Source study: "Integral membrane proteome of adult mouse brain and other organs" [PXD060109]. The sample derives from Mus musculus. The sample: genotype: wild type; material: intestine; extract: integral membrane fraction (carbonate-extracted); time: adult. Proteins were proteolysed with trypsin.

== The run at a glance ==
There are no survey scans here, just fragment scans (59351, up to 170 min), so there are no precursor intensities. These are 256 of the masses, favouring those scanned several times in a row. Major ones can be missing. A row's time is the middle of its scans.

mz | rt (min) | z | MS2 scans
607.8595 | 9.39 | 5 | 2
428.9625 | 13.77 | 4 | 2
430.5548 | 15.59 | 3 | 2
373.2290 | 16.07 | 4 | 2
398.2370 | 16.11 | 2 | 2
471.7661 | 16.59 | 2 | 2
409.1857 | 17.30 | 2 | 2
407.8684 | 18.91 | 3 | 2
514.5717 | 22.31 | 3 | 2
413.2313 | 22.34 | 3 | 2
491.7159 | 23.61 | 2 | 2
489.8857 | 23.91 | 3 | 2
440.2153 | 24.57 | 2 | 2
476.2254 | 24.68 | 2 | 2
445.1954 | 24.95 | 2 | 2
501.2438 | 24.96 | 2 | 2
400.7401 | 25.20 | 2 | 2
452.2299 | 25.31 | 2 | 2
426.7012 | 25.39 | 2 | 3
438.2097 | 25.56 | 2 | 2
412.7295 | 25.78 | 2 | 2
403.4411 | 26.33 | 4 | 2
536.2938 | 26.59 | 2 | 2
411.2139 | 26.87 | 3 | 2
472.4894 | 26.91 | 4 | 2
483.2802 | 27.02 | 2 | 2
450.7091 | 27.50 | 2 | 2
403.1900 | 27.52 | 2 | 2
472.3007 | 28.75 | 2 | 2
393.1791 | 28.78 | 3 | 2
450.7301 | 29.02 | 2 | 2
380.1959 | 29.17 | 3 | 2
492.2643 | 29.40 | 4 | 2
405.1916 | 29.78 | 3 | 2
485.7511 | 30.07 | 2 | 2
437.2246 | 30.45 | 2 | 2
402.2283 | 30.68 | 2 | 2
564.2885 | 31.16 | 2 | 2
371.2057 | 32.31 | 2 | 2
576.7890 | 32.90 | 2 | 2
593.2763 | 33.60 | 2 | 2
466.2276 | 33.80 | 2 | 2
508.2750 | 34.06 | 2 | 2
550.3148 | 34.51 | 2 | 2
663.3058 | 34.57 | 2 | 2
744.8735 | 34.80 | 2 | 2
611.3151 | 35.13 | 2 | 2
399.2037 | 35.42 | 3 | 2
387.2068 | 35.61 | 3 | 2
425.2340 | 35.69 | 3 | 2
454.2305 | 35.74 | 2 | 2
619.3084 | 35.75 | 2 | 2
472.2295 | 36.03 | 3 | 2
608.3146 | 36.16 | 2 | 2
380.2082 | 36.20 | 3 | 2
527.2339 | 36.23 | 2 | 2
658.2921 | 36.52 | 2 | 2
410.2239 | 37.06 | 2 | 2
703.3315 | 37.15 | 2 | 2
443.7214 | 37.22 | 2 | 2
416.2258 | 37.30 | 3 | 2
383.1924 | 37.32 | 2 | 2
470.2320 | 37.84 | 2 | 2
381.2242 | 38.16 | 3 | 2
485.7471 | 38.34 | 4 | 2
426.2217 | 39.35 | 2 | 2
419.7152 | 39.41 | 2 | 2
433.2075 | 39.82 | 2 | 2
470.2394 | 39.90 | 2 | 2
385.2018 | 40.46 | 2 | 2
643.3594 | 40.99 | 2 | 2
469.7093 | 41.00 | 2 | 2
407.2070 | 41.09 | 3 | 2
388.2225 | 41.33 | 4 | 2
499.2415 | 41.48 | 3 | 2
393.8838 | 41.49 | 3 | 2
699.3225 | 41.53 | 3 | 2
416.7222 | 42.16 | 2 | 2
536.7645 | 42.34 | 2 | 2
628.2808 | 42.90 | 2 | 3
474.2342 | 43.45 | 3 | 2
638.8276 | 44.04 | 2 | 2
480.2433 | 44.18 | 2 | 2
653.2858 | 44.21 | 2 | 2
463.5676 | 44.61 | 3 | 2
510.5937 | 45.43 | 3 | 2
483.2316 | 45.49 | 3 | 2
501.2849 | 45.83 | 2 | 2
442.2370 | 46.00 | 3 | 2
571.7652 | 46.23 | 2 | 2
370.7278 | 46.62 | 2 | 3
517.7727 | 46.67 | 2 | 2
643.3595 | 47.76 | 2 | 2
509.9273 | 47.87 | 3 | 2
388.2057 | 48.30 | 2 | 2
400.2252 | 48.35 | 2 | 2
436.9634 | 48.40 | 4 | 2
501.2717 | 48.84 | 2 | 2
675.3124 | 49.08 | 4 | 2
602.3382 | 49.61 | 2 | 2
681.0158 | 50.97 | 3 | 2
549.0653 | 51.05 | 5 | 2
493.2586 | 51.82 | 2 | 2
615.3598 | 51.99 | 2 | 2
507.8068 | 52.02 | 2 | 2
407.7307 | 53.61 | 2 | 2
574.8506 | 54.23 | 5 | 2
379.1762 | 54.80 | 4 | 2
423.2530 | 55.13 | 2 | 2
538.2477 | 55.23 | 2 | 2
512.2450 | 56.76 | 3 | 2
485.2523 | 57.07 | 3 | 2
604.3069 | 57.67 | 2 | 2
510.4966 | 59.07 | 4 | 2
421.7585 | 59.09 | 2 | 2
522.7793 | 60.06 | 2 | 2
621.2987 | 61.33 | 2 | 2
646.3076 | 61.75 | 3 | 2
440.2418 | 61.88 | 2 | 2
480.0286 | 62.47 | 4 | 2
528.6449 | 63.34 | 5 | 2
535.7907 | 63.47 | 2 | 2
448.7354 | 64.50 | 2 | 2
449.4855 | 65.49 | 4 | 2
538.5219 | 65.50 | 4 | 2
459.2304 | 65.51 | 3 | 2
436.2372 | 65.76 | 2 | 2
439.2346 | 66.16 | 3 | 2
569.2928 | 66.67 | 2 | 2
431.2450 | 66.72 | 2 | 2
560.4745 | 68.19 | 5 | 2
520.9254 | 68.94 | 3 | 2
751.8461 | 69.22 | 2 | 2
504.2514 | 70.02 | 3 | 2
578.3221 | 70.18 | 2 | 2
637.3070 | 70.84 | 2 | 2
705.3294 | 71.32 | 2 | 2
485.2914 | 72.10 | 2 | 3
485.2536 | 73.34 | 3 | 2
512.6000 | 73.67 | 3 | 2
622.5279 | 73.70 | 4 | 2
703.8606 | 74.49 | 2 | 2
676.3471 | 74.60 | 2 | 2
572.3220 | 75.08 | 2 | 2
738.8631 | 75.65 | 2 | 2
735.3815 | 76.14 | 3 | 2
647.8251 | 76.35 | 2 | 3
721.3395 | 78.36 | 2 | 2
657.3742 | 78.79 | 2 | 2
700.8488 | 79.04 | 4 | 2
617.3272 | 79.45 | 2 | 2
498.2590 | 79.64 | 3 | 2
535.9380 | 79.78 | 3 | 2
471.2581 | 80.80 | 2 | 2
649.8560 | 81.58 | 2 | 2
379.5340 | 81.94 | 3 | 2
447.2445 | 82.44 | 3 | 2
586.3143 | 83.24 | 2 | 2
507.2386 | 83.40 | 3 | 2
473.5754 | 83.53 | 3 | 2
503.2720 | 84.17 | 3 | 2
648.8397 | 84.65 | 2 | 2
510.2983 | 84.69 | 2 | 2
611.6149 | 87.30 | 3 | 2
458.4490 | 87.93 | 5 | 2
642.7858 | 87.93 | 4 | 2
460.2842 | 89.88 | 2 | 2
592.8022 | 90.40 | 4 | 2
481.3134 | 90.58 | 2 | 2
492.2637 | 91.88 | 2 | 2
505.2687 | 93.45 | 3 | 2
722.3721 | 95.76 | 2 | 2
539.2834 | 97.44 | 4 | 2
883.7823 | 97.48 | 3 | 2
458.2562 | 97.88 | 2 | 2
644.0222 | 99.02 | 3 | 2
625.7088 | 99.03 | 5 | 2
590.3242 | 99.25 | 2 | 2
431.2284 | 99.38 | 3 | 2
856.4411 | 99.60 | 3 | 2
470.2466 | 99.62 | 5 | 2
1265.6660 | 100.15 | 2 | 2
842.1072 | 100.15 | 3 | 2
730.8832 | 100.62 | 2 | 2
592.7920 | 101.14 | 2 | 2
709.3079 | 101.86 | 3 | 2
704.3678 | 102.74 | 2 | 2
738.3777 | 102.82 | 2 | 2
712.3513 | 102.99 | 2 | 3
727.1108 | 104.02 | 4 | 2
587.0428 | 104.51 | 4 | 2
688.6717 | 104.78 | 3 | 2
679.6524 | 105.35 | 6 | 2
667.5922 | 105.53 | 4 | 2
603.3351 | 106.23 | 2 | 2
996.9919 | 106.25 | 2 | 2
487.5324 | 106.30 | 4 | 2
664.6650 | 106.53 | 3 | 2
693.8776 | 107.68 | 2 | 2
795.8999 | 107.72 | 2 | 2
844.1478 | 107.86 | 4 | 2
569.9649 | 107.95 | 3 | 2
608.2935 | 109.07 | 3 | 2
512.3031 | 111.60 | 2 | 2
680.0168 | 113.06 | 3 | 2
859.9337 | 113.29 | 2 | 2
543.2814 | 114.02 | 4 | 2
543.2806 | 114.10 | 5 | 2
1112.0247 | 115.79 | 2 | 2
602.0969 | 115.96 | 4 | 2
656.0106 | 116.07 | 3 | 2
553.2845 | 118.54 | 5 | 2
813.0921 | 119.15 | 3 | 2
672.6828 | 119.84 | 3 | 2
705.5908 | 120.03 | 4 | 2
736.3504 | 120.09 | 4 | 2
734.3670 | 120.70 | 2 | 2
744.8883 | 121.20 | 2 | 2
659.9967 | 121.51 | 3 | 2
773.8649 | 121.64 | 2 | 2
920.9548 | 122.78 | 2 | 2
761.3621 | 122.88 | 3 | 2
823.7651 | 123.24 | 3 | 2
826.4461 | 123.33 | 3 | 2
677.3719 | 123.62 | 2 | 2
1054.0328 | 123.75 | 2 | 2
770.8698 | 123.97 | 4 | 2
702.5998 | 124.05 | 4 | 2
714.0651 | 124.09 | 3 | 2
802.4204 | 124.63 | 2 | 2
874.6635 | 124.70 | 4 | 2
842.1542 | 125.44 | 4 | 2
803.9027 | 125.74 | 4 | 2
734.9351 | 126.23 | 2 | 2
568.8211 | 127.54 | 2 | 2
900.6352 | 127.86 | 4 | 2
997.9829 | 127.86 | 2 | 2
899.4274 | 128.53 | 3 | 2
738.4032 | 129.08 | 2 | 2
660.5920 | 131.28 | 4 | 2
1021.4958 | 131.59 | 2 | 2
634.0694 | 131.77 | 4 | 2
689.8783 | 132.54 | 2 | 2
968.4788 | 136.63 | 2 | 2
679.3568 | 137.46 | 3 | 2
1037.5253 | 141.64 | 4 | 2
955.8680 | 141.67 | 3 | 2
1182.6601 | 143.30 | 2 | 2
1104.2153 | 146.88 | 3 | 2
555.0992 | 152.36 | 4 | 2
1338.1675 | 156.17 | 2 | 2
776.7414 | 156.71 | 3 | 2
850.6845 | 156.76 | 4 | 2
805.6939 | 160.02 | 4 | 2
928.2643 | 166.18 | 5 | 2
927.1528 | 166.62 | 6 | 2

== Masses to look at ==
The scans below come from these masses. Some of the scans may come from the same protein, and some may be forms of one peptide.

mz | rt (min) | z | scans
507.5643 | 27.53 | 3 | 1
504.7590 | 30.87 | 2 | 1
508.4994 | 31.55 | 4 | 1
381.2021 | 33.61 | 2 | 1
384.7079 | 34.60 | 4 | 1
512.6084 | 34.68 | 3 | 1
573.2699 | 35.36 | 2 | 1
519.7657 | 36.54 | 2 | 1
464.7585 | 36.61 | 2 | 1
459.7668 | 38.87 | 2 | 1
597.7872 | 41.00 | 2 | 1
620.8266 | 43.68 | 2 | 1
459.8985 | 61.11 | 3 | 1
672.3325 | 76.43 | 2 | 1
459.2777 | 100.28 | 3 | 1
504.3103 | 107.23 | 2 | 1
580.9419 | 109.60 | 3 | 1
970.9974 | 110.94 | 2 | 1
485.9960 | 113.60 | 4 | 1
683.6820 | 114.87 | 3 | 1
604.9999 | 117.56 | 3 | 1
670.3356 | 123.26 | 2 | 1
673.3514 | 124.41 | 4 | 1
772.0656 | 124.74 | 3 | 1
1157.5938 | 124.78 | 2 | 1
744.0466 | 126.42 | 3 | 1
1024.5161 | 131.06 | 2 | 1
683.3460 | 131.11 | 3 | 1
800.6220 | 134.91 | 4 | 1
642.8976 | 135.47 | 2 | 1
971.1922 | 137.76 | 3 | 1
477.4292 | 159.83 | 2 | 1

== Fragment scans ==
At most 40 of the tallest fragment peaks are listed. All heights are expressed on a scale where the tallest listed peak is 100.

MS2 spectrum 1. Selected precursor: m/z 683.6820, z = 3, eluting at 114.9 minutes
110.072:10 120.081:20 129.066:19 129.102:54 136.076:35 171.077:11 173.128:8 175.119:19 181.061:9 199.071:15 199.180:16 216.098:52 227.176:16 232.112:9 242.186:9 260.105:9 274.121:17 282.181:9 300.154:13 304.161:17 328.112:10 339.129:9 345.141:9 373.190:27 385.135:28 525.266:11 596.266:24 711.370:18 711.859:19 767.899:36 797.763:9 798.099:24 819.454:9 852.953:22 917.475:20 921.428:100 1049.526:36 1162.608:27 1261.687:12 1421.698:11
Labelled peaks:
y1 175.119
y2 304.161
y4 596.266
y7 921.428
y8 1049.526
y8++ 525.266
y9 1162.608
y10 1261.687
y11 1421.698
y12++ 767.899
y14++ 852.953
y15++ 917.475
b2 216.098
b3 345.141
b2-NH3 199.071
b3-NH3 328.112
b4-NH3 385.135
int. IL-CO 199.180
int. IL 227.176
int. C[Carbamidomethyl]V-CO 232.112
int. IK 242.186
int. C[Carbamidomethyl]V 260.105
int. LC[Carbamidomethyl] 274.121
int. EGI 300.154
int. LC[Carbamidomethyl]V 373.190
Y immonium 136.076
Ranking:
* TNEGILC[Carbamidomethyl]VIKPLDYEER (secure)
From: Desmocollin-2 (Dsc2, P55292)

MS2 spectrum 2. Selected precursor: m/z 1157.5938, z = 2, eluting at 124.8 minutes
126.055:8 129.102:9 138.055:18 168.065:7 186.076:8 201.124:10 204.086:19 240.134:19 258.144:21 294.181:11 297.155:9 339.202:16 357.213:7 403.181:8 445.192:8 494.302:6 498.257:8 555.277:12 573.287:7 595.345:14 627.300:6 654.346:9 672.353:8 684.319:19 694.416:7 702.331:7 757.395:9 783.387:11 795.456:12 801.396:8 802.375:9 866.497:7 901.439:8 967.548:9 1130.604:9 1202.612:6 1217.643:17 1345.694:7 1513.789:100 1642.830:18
Labelled peaks:
y2 294.181
y4 494.302
y5 595.345
y6 694.416
y7 795.456
y8 866.497
y9 967.548
y10 1130.604
y11 1217.643
y12 1345.694
y14 1513.789
y14++ 757.395
y15 1642.830
b3 258.144
b4 357.213
b7 672.353
b8 801.396
b3-H2O 240.134
b4-H2O 339.202
b7-H2O 654.346
b8-H2O 783.387
a2 129.102
int. VT 201.124
int. PAQ 297.155
int. TVSD 403.181
int. SDLE 445.192
Ranking:
* GVTVSDLEPAQSYTATVTTVFK (secure)
From: Receptor-type tyrosine-protein phosphatase H (Ptprh, E9Q0N2)

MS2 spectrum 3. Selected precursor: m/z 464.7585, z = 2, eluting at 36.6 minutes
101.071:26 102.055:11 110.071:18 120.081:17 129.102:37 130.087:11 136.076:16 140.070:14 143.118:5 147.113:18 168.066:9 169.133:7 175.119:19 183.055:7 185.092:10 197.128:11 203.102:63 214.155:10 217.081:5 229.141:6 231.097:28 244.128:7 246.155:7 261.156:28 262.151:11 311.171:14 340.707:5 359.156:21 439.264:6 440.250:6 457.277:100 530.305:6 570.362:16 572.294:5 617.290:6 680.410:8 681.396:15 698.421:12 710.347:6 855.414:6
Labelled peaks:
y1 147.113
y2 261.156
y4 457.277
y4++ 229.141
y5 570.362
y6 698.421
b2 231.097
b3 359.156
y1-H2O 129.102
y1-NH3 130.087
y2-NH3 244.128
y4-H2O 439.264
y4-NH3 440.250
y6-NH3 681.396
a2 203.102
int. PV-CO 169.133
int. PV 197.128
int. PVN 311.171
Q immonium 101.071
E immonium 102.055
Ranking:
* TEQIPVNK (secure)
From: C-type lectin domain family 2 member D (Clec2d, Q91V08)

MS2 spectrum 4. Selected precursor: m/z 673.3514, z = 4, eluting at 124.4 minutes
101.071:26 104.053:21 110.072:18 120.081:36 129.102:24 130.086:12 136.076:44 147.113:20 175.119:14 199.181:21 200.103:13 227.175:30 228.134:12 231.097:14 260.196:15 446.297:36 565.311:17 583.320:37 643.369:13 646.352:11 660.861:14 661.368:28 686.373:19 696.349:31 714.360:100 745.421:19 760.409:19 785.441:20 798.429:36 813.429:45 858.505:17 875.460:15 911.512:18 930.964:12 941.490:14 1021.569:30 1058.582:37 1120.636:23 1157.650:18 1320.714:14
Labelled peaks:
y1 147.113
y2 260.196
y5 661.368
y6 798.429
y7 911.512
y8 1058.582
y9 1157.650
y10 1320.714
y10++ 660.861
y12++ 760.409
y14++ 875.460
b5 583.320
b6 714.360
b7 813.429
b8 941.490
y1-H2O 129.102
y1-NH3 130.086
y15-NH3++ 930.964
b5-H2O 565.311
b6-H2O 696.349
int. AQ 200.103
int. VQ 228.134
int. TE 231.097
Q immonium 101.071
M immonium 104.053
H immonium 110.072
F immonium 120.081
Y immonium 136.076
Ranking:
* ESRPLMVQTEAQYVFLHQC[Carbamidomethyl]ILK (secure)
From: Receptor-type tyrosine-protein phosphatase H (Ptprh, E9Q0N2)
Probable co-eluting peptide: ILVYLVQEITR (2+, m/z 673.91): y1 175.119, b2 227.175, y5 646.352, y6 745.421, y7 858.505, y8 1021.569, y9 1120.636

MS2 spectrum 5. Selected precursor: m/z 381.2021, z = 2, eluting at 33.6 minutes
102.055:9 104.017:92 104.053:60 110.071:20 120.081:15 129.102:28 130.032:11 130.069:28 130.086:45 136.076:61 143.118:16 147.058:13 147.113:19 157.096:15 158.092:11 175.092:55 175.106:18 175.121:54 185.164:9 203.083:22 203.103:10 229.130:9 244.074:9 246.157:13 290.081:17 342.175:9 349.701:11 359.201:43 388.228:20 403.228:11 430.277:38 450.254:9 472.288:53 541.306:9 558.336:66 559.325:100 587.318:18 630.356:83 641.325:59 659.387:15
Labelled peaks:
y1 175.121
y2 246.157
y4 430.277
y5 559.325
y6 630.356
b2 203.083
y1-NH3 158.092
y2-NH3 229.130
y5-H2O 541.306
a2 175.092
E immonium 102.055
M immonium 104.053
Ranking:
* MAEAIAR (secure)
From: Pyrroline-5-carboxylate reductase 3 (Pycr3, Q9DCC4)

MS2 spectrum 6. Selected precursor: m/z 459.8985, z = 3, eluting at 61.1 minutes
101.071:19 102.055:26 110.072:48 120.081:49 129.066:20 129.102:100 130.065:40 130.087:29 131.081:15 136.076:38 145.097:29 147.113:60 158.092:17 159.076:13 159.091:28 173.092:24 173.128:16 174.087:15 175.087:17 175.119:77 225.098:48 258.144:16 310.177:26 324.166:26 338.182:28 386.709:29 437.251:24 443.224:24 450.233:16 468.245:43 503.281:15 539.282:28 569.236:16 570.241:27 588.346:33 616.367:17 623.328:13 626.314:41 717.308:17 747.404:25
Labelled peaks:
y1 147.113
y2 310.177
y4 468.245
y5 539.282
y6 626.314
b3 338.182
b4 437.251
b5 623.328
y1-H2O 129.102
y1-NH3 130.087
y4-H2O 450.233
a2 173.128
int. SHV 324.166
E immonium 102.055
H immonium 110.072
Y immonium 136.076
W immonium 159.091
Ranking:
* ISHVWESAGTYK (secure)
From: Tyrosine-protein kinase Mer (Mertk, Q60805)

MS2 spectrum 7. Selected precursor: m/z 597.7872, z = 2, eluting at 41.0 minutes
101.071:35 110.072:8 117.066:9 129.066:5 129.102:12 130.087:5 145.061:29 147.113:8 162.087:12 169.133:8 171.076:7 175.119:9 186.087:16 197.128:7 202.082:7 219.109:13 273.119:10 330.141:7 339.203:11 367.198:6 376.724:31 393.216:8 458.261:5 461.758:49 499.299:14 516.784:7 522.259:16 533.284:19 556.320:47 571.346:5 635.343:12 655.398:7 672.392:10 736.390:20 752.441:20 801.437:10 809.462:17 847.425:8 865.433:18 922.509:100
Labelled peaks:
y1 147.113
y3 393.216
y4 522.259
y5 635.343
y6 736.390
y7 865.433
b2 145.061
b3 202.082
b4 330.141
y1-H2O 129.102
y1-NH3 130.087
y4-CH4SO 458.261
y5-CH4SO 571.346
y6-CH4SO 672.392
y7-CH4SO 801.437
y7-H2O 847.425
a2 117.066
Q immonium 101.071
Ranking:
* SGGQETIEM[Oxidation]VK (secure)
From: Desmocollin-2 (Dsc2, P55292)

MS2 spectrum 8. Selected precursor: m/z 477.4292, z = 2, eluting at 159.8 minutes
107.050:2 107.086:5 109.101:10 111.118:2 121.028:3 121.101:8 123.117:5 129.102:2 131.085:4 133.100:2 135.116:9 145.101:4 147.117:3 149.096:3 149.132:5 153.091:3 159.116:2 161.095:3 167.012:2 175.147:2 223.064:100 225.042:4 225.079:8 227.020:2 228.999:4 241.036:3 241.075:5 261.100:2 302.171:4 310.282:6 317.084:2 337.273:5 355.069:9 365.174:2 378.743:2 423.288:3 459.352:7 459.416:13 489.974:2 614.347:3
Labelled peaks: none
Ranking: not identified

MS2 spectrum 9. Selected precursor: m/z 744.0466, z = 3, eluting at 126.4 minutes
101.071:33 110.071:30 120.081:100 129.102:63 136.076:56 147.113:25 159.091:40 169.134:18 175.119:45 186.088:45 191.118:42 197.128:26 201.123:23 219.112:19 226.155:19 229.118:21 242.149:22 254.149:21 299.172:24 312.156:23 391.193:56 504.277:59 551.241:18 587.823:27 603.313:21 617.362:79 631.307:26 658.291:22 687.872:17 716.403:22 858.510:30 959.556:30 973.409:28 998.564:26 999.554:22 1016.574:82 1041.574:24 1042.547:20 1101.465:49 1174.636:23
Labelled peaks:
y1 175.119
y3 391.193
y4 504.277
y5 617.362
y7 858.510
y8 959.556
y9 1016.574
b2 219.112
b6 658.291
b8 973.409
b9 1101.465
b9++ 551.241
y9-H2O 998.564
y9-NH3 999.554
a2 191.118
int. LS 201.123
int. QL 242.149
int. QLG 299.172
Q immonium 101.071
H immonium 110.071
F immonium 120.081
W immonium 159.091
Ranking:
* AFNSHTWEQLGTLQLLSER (secure)
From: Protein ABHD14A (Abhd14a, E9PW22)

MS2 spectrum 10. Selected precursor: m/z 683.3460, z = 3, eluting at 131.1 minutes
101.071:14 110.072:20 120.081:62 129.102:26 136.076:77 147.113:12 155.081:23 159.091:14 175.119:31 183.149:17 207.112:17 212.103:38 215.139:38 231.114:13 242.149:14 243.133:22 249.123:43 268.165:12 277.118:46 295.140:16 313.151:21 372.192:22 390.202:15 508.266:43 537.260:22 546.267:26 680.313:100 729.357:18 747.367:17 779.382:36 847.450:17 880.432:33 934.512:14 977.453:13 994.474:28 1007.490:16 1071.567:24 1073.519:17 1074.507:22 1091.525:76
Labelled peaks:
y1 175.119
y3 508.266
y5 680.313
y6 779.382
y7 880.432
y8 994.474
y9 1091.525
y9++ 546.267
b2 277.118
b3 390.202
b7 747.367
y8-NH3 977.453
y9-H2O 1073.519
y9-NH3 1074.507
y9-H2O++ 537.260
b3-H2O 372.192
b7-H2O 729.357
a2 249.123
int. GP 155.081
int. PN 212.103
int. GPL 268.165
int. PNT-H2O 295.140
int. PNT 313.151
Q immonium 101.071
F immonium 120.081
W immonium 159.091
Ranking:
* EFIATQGPLPNTVGDFWR (secure)
From: Receptor-type tyrosine-protein phosphatase H (Ptprh, E9Q0N2)

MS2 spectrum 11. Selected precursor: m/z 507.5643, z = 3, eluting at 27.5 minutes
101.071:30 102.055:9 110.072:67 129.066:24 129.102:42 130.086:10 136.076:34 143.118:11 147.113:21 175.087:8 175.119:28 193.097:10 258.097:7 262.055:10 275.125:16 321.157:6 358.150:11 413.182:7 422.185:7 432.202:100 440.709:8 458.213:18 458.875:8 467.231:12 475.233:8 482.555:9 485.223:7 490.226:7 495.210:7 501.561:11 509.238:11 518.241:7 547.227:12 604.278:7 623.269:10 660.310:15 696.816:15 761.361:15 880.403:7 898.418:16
Labelled peaks:
y1 175.119
y3 432.202
y4 547.227
y5 660.310
y6 761.361
y7 898.418
y8++ 518.241
y11++ 696.816
b2 129.066
b6 623.269
y7-H2O 880.403
y7-H2O++ 440.709
y8-H2O++ 509.238
b8-H2O++ 422.185
a2 101.071
precursor-H2O+++ 501.561
int. HH 275.125
int. GYH 358.150
int. GYHH 495.210
H immonium 110.072
Y immonium 136.076
Ranking:
* GAGYHHHTLDPC[Carbamidomethyl]R (secure)
From: Desmocollin-2 (Dsc2, P55292)

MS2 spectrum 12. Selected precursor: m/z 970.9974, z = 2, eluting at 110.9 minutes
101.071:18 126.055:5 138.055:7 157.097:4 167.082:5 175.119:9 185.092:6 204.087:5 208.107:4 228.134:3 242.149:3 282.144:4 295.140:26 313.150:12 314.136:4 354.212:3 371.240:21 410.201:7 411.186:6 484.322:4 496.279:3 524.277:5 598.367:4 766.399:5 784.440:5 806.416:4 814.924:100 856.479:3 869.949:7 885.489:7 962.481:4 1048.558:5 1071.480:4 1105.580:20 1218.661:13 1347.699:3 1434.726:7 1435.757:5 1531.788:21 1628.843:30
Labelled peaks: none
Ranking: none found

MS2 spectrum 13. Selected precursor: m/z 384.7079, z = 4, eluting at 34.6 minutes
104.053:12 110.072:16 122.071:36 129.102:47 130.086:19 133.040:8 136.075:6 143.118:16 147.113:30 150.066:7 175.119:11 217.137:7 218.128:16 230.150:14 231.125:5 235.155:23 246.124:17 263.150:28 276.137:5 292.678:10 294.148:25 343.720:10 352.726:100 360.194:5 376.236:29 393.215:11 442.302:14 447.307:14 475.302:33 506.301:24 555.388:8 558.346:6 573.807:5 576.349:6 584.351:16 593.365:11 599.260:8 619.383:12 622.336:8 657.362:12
Labelled peaks:
y1 175.119
y5 584.351
y5++ 292.678
y10-NH3++ 573.807
a2 217.137
M immonium 104.053
H immonium 110.072
Ranking:
* MLQQEGKHPAQLR (uncertain)
From: Pyrroline-5-carboxylate reductase 3 (Pycr3, Q9DCC4), if the peptide is right

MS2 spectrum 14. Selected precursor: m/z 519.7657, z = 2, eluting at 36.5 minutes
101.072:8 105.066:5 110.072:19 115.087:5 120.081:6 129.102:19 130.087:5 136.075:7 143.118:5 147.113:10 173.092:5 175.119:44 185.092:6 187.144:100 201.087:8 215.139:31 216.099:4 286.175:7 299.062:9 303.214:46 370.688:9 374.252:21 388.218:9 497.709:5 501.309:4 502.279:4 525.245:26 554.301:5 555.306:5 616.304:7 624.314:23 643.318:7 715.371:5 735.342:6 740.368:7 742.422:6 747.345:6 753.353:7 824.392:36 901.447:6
Labelled peaks:
y1 175.119
y2 303.214
y3 374.252
y4 525.245
y5 624.314
y6 753.353
y7 824.392
b2 215.139
b3 286.175
y6-H2O 735.342
a2 187.144
int. AE-CO 173.092
int. AE 201.087
Ranking:
* TLAEVC[Trioxidation]AKR (probable)
From: Desmocollin-2 (Dsc2, P55292)

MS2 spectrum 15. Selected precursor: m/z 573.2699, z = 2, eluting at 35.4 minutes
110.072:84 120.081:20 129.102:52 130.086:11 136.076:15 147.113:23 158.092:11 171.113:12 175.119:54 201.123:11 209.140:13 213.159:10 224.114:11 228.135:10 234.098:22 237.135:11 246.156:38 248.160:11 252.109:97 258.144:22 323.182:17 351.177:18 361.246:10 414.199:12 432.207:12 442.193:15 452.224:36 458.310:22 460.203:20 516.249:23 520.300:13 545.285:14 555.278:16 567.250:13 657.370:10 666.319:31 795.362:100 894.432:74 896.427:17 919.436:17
Labelled peaks:
y1 175.119
y3 452.224
y4 567.250
y5 666.319
y6 795.362
y7 894.432
y8++ 516.249
b3 252.109
b4 351.177
y1-NH3 158.092
b3-H2O 234.098
a3 224.114
a4 323.182
int. HV-CO 209.140
int. HV 237.135
H immonium 110.072
Y immonium 136.076
Ranking:
* GGHVEVDNYR (secure)
From: Desmocollin-2 (Dsc2, P55292)

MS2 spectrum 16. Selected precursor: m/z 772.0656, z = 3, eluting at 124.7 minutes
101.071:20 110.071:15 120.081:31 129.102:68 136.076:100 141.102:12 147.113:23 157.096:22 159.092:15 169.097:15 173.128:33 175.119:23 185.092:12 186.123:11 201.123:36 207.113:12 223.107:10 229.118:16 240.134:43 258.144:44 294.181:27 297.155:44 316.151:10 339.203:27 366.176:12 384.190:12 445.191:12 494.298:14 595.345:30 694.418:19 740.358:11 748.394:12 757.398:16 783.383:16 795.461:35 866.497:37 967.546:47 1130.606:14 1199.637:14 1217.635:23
The same neutral mass as scan 2, at another charge and at about the same time. Recurring here: that scan's y5, y6, y7, y8, y9, y10, y11 and y14++.
Labelled peaks:
y1 147.113
y2 294.181
y4 494.298
y5 595.345
y6 694.418
y7 795.461
y8 866.497
y9 967.546
y10 1130.606
y11 1217.635
y14++ 757.398
b2 157.096
b3 258.144
y11-H2O 1199.637
y14-H2O++ 748.394
b3-H2O 240.134
b4-H2O 339.203
b8-H2O 783.383
a2 129.102
int. PA-CO 141.102
int. PA 169.097
int. VT-CO 173.128
int. VT 201.123
int. DL 229.118
int. PAQ 297.155
int. SDL 316.151
int. PAQS 384.190
int. SDLE 445.191
Q immonium 101.071
F immonium 120.081
Y immonium 136.076
Ranking:
* GVTVSDLEPAQSYTATVTTVFK (secure)
From: Receptor-type tyrosine-protein phosphatase H (Ptprh, E9Q0N2)

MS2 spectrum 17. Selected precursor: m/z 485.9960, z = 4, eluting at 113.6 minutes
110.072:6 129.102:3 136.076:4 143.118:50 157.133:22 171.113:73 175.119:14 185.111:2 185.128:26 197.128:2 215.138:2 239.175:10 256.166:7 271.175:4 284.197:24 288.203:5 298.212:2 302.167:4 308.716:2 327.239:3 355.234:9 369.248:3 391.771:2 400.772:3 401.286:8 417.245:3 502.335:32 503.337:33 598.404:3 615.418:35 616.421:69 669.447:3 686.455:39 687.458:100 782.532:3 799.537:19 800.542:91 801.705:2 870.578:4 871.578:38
Labelled peaks:
y1 175.119
y3 417.245
H immonium 110.072
Y immonium 136.076
Ranking:
* KNTDLYHC[Carbamidomethyl]LLEHLER (uncertain)
From: Protein POF1B (Pof1b, Q8K4L4), if the peptide is right
Probable co-eluting peptide: VALALTLLR (2+, m/z 485.33): b2 171.113, b3 284.197, y2 288.203, b4 355.234, y3 401.286, y4 502.335, y5 615.418, y6 686.455, y7 799.537, y8 870.578

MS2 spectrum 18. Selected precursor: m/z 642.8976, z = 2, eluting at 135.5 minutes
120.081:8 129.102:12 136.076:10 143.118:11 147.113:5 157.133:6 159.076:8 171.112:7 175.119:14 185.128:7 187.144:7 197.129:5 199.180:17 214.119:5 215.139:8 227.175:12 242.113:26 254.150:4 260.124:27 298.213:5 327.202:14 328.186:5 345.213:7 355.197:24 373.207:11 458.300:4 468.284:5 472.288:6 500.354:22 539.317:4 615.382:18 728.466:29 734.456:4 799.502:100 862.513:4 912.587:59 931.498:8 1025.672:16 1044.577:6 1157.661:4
Labelled peaks:
y1 175.119
y4 500.354
y5 615.382
y6 728.466
y7 799.502
y8 912.587
y9 1025.672
b2 159.076
b3 260.124
b4 373.207
b3-H2O 242.113
b4-H2O 355.197
b5-H2O 468.284
b6-H2O 539.317
a4 345.213
int. IA-CO 157.133
int. IA 185.128
int. TL-CO 187.144
int. TL-H2O 197.129
int. LI-CO 199.180
int. TL 215.139
int. LI 227.175
int. LIA 298.213
int. LDV 328.186
Ranking:
* TGTLIALDVLLR (secure)
From: Receptor-type tyrosine-protein phosphatase H (Ptprh, E9Q0N2)

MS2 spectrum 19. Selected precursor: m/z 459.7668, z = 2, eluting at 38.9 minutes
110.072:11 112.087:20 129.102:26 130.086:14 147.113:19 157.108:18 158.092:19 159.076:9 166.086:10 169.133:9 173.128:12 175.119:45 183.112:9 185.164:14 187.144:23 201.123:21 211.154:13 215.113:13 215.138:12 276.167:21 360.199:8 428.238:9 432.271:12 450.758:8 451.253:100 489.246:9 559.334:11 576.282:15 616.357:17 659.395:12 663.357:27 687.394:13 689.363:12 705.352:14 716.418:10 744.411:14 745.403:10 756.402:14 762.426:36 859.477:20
Labelled peaks:
y1 175.119
y4 360.199
y7 663.357
y8 762.426
b5 559.334
b6 616.357
b7 687.394
b8 744.411
y1-H2O 157.108
y1-NH3 158.092
y2-NH3 215.113
y8-NH3 745.403
a7 659.395
a8 716.418
precursor-H2O++ 450.758
precursor-NH3++ 451.253
R-NH3 immonium 112.087
Ranking:
* RVGFVGAGR (secure)
From: Pyrroline-5-carboxylate reductase 3 (Pycr3, Q9DCC4)

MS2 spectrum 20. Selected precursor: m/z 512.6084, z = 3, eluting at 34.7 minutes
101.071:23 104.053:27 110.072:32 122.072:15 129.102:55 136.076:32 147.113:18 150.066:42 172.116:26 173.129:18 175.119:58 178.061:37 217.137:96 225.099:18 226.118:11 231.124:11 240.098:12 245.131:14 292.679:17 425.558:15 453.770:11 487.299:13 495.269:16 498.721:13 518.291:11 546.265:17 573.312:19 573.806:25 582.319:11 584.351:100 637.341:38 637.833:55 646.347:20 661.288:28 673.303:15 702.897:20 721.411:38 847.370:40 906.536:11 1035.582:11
Labelled peaks:
y1 175.119
y4 487.299
y5 584.351
y5++ 292.679
y6 721.411
y8 906.536
y8++ 453.770
y9 1035.582
y9++ 518.291
y10++ 582.319
y11++ 646.347
y12++ 702.897
b2 245.131
y10-H2O++ 573.312
y10-NH3++ 573.806
y11-H2O++ 637.341
y11-NH3++ 637.833
a2 217.137
Q immonium 101.071
M immonium 104.053
H immonium 110.072
Ranking:
* MLQQEGKHPAQLR (secure)
From: Pyrroline-5-carboxylate reductase 3 (Pycr3, Q9DCC4)

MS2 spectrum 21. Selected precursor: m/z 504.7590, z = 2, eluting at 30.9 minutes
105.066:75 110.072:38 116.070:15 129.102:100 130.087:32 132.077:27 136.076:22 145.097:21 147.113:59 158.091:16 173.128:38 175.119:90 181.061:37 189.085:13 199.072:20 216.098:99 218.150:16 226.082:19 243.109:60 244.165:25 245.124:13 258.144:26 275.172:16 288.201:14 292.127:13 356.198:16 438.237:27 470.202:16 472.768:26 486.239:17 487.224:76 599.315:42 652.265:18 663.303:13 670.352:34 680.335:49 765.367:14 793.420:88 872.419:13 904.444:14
Labelled peaks:
y1 147.113
y2 275.172
y3 438.237
y5 680.335
y6 793.420
b2 216.098
y1-H2O 129.102
y1-NH3 130.087
y2-NH3 258.144
y5-NH3 663.303
y7-NH3 904.444
b2-NH3 199.072
Y immonium 136.076
Ranking:
* SQLNQYQK (secure)
From: Protein POF1B (Pof1b, Q8K4L4)

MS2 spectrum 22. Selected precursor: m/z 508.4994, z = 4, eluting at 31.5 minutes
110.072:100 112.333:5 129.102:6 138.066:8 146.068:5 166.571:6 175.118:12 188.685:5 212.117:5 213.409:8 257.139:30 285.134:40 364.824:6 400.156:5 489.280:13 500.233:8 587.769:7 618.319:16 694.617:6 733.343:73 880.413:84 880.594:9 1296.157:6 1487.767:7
Labelled peaks: none
Ranking: no peptide assigned

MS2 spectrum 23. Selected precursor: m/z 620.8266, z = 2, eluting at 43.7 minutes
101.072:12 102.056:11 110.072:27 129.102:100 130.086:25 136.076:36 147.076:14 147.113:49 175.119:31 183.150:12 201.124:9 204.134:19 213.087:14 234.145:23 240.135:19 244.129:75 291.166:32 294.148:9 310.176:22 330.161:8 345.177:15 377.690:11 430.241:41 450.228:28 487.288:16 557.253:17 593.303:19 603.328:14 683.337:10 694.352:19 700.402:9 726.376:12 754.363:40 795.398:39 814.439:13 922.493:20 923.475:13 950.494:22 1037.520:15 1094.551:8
Labelled peaks:
y1 147.113
y2 204.134
y3 291.166
y5 487.288
y8 814.439
b2 330.161
b5 683.337
b6 754.363
b6++ 377.690
b8 950.494
b9 1037.520
b10 1094.551
y1-H2O 129.102
y1-NH3 130.086
a6 726.376
a8 922.493
int. VSG 244.129
Q immonium 101.072
Ranking:
* [Acetyl]-MRPQQAPVSGK (secure)
From: Golgin subfamily A member 7 (Golga7, Q91W53)

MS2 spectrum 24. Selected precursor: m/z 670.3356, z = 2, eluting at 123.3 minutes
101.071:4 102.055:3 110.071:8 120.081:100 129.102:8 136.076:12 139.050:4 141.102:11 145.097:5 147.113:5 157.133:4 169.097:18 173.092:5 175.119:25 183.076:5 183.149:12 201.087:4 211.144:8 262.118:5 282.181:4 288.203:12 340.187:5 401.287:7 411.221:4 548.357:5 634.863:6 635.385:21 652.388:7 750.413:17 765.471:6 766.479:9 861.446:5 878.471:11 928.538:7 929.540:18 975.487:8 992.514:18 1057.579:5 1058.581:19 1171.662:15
Labelled peaks:
y1 175.119
y2 288.203
y7 992.514
b2 201.087
y7-NH3 975.487
b2-H2O 183.076
a1 102.055
a2 173.092
F immonium 120.081
Ranking:
* EAFEC[Carbamidomethyl]MRKLR (favoured)
From: Elongator complex protein 1 (Elp1, Q7TT37), if the peptide is right

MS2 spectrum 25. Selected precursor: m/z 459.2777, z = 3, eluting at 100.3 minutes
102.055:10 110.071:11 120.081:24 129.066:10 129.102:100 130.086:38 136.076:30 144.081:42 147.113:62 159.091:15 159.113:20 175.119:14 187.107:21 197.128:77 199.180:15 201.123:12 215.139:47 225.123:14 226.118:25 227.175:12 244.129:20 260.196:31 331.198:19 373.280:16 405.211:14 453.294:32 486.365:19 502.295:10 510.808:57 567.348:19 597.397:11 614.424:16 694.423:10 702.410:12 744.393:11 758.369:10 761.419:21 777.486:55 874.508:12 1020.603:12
Labelled peaks:
y1 147.113
y2 260.196
y3 373.280
y4 486.365
y5 614.424
y6 777.486
y7++ 453.294
y8 1020.603
y8++ 510.808
y9++ 567.348
y1-H2O 129.102
y1-NH3 130.086
y5-NH3 597.397
y8-NH3++ 502.295
b2-H2O 225.123
b6-H2O 744.393
a1 102.055
a2 215.139
int. LI-CO 199.180
int. LI 227.175
int. DK 244.129
int. YQL 405.211
Y immonium 136.076
Ranking:
* ELIDKYQLLIK (secure)
From: Desmocollin-2 (Dsc2, P55292)

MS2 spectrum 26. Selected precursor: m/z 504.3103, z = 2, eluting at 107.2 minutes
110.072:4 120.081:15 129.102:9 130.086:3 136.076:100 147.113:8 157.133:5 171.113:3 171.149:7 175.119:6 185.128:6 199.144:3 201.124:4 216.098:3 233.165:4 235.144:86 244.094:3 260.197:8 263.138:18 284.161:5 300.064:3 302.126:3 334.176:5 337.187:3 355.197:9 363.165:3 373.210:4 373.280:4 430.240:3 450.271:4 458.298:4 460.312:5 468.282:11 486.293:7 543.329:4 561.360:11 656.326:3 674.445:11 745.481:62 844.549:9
Labelled peaks:
y1 147.113
y2 260.197
y3 373.280
y4 460.312
y5 561.360
y6 674.445
y7 745.481
y8 844.549
b2 263.138
b3 334.176
y1-H2O 129.102
y1-NH3 130.086
a2 235.144
int. AL-CO 157.133
int. VA 171.113
int. AL 185.128
int. SL 201.124
int. ALTS 373.210
Y immonium 136.076
Ranking:
* YVALTSLLK (secure)
From: AP-1 complex subunit gamma-1 (Ap1g1, P22892)

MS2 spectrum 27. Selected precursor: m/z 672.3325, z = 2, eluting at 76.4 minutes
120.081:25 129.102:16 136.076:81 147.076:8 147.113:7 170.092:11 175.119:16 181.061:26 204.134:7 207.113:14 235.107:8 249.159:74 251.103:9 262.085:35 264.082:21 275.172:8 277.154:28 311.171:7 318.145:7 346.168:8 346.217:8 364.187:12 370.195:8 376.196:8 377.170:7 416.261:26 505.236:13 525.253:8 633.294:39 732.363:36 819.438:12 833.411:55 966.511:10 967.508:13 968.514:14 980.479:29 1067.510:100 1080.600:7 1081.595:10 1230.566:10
Labelled peaks:
y1 175.119
y3 376.196
y4 505.236
y5 633.294
y6 732.363
y7 833.411
y8 980.479
y9 1067.510
y10 1230.566
b2 277.154
b3 364.187
y9-H2O++ 525.253
a2 249.159
int. SF-CO 207.113
int. SF 235.107
int. YS 251.103
F immonium 120.081
Y immonium 136.076
Ranking:
* LYSFTVQENSR (secure)
From: Desmocollin-2 (Dsc2, P55292)

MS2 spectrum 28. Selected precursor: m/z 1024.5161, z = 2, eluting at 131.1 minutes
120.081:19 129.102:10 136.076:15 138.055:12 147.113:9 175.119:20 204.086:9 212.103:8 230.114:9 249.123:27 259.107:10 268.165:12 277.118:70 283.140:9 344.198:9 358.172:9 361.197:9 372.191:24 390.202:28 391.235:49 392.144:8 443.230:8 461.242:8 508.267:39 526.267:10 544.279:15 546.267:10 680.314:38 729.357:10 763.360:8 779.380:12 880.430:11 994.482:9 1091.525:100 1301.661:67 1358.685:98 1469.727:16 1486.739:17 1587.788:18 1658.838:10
Same neutral mass as scan 10, at another charge and at about the same time. Shared peaks include that scan's b3, y1, y3, y5, y6, y7, y9 and y9++.
Labelled peaks:
y1 175.119
y2 361.197
y3 508.267
y5 680.314
y6 779.380
y7 880.430
y9 1091.525
y9++ 546.267
y11 1301.661
y12 1358.685
y13 1486.739
y14 1587.788
y15 1658.838
b2 277.118
b3 390.202
b4 461.242
y13-NH3 1469.727
b2-H2O 259.107
b3-H2O 372.191
b4-H2O 443.230
b5-H2O 544.279
b7-H2O 729.357
a2 249.123
int. PN 212.103
int. TQ 230.114
int. GPL 268.165
int. QGP 283.140
int. ATQG 358.172
F immonium 120.081
Ranking:
* EFIATQGPLPNTVGDFWR (secure)
From: Receptor-type tyrosine-protein phosphatase H (Ptprh, E9Q0N2)

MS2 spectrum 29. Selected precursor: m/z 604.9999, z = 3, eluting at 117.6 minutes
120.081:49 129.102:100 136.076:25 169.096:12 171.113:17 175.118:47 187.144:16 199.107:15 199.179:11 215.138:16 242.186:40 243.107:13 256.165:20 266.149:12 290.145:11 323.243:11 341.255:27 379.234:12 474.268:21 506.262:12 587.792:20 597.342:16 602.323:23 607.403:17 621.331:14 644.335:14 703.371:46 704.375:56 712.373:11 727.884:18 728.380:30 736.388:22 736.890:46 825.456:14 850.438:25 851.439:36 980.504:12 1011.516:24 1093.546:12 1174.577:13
Labelled peaks:
y1 175.118
y5 597.342
y6 712.373
y7 825.456
y9 1011.516
y9++ 506.262
y10 1174.577
y10++ 587.792
y11++ 644.335
b2 199.107
b13++ 727.884
a2 171.113
Y immonium 136.076
b13++ isotope 728.380
Ranking:
* TPTLILYGELDHTLAR (secure)
From: Protein ABHD14A (Abhd14a, E9PW22)
Probable co-eluting peptide: LKVPPAINQFTQALDR (3+, m/z 604.34): b2 242.186, y2 290.145, b3 341.255, y4 474.268, y5 602.323, y6 703.371, y7 850.438

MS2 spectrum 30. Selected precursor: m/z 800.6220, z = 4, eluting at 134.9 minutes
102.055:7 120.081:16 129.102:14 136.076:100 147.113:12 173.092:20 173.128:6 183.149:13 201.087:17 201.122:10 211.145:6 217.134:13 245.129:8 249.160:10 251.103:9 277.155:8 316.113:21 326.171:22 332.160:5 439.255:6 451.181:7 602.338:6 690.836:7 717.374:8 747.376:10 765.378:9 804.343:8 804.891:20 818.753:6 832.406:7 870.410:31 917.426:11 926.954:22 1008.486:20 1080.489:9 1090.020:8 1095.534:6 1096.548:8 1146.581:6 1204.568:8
Labelled peaks: none
Ranking: no reliable match

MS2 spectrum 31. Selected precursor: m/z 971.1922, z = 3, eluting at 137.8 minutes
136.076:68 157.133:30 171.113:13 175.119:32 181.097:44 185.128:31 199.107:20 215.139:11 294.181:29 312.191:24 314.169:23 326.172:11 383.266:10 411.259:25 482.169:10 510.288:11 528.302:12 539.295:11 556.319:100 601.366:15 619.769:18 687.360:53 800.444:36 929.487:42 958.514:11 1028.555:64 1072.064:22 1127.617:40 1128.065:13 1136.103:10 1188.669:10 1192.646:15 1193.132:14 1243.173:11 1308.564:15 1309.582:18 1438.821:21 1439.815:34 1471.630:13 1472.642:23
Labelled peaks:
y1 175.119
y5 601.366
y8 958.514
y18++ 1028.555
y19++ 1072.064
y20++ 1136.103
y21++ 1192.646
y22++ 1243.173
b2 185.128
b3 314.169
b5 528.302
b5-H2O 510.288
a2 157.133
Ranking:
* AIELTLQSLGVSEELQNKLEDVVIDR (probable)
From: Tyrosine-protein kinase Mer (Mertk, Q60805)

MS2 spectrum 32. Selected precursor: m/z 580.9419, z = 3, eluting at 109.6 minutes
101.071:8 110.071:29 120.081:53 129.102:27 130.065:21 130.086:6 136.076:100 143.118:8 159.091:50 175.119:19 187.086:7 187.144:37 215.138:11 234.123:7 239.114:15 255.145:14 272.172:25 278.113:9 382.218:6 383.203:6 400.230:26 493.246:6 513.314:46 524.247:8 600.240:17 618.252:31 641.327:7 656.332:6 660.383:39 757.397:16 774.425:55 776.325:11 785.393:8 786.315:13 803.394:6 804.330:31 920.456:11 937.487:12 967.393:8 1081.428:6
Labelled peaks:
y1 175.119
y2 272.172
y3 400.230
y4 513.314
y5 660.383
y6 774.425
y7 937.487
b2 239.114
b5 618.252
b6 804.330
b7 967.393
b8 1081.428
y2-NH3 255.145
y3-H2O 382.218
y3-NH3 383.203
y6-NH3 757.397
y7-NH3 920.456
b5-H2O 600.240
b6-H2O 786.315
int. YN 278.113
Q immonium 101.071
H immonium 110.071
F immonium 120.081
Y immonium 136.076
W immonium 159.091
Ranking:
* HTYSEWYNFIQPR (secure)
From: Desmocollin-2 (Dsc2, P55292)

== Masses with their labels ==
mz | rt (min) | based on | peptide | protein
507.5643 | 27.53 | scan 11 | GAGYHHHTLDPC[Carbamidomethyl]R | Dsc2
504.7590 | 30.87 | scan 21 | SQLNQYQK | Pof1b
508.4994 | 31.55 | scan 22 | no label | -
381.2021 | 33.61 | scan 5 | MAEAIAR | Pycr3
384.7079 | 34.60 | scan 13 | MLQQEGKHPAQLR (uncertain) | Pycr3, if the peptide is right
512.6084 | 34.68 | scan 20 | MLQQEGKHPAQLR | Pycr3
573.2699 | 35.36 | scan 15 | GGHVEVDNYR | Dsc2
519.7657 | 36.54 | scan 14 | TLAEVC[Trioxidation]AKR | Dsc2
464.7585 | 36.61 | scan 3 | TEQIPVNK | Clec2d
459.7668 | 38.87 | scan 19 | RVGFVGAGR | Pycr3
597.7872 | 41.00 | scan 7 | SGGQETIEM[Oxidation]VK | Dsc2
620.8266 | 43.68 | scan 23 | [Acetyl]-MRPQQAPVSGK | Golga7
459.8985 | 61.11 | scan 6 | ISHVWESAGTYK | Mertk
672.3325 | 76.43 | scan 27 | LYSFTVQENSR | Dsc2
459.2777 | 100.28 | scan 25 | ELIDKYQLLIK | Dsc2
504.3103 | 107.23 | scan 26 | YVALTSLLK | Ap1g1
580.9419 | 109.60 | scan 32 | HTYSEWYNFIQPR | Dsc2
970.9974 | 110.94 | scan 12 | no label | -
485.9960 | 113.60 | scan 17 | KNTDLYHC[Carbamidomethyl]LLEHLER (uncertain) | Pof1b, if the peptide is right
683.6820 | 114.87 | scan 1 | TNEGILC[Carbamidomethyl]VIKPLDYEER | Dsc2
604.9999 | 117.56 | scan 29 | TPTLILYGELDHTLAR | Abhd14a
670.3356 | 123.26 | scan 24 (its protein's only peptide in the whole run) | EAFEC[Carbamidomethyl]MRKLR (uncertain) | Elp1, if the peptide is right (rests on one peptide)
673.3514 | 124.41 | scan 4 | ESRPLMVQTEAQYVFLHQC[Carbamidomethyl]ILK | Ptprh
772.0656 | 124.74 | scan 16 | GVTVSDLEPAQSYTATVTTVFK | Ptprh
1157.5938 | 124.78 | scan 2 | GVTVSDLEPAQSYTATVTTVFK | Ptprh
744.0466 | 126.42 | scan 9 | AFNSHTWEQLGTLQLLSER | Abhd14a
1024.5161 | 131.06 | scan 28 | EFIATQGPLPNTVGDFWR | Ptprh
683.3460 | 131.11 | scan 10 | EFIATQGPLPNTVGDFWR | Ptprh
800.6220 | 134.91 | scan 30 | no label | -
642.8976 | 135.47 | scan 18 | TGTLIALDVLLR | Ptprh
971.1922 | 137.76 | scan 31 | AIELTLQSLGVSEELQNKLEDVVIDR | Mertk
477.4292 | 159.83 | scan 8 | no label | -

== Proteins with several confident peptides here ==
- Scans 1, 7, 11, 14, 15, 25, 27 and 32: 8 peptides of Desmocollin-2 (Dsc2, P55292). These scans cover residues 247-257, 314-324, 412-428, 778-788, 799-834 and 894-902 of its 902 residues.
- Scans 2, 4, 10, 16, 18 and 28: 4 peptides of Receptor-type tyrosine-protein phosphatase H (Ptprh, E9Q0N2). These scans cover residues 566-587, 739-756, 878-889 and 908-929 of its 971 residues.
- Scans 5, 19 and 20: 3 peptides of Pyrroline-5-carboxylate reductase 3 (Pycr3, Q9DCC4). These scans cover residues 10-25 and 219-231 of its 274 residues. Scan 13 may belong here too.
- Scans 6 and 31: 2 peptides of Tyrosine-protein kinase Mer (Mertk, Q60805). These scans cover residues 417-428 and 554-579 of its 994 residues.
- Scans 9 and 29: 2 peptides of Protein ABHD14A (Abhd14a, E9PW22). These scans cover residues 75-93 and 201-216 of its 260 residues.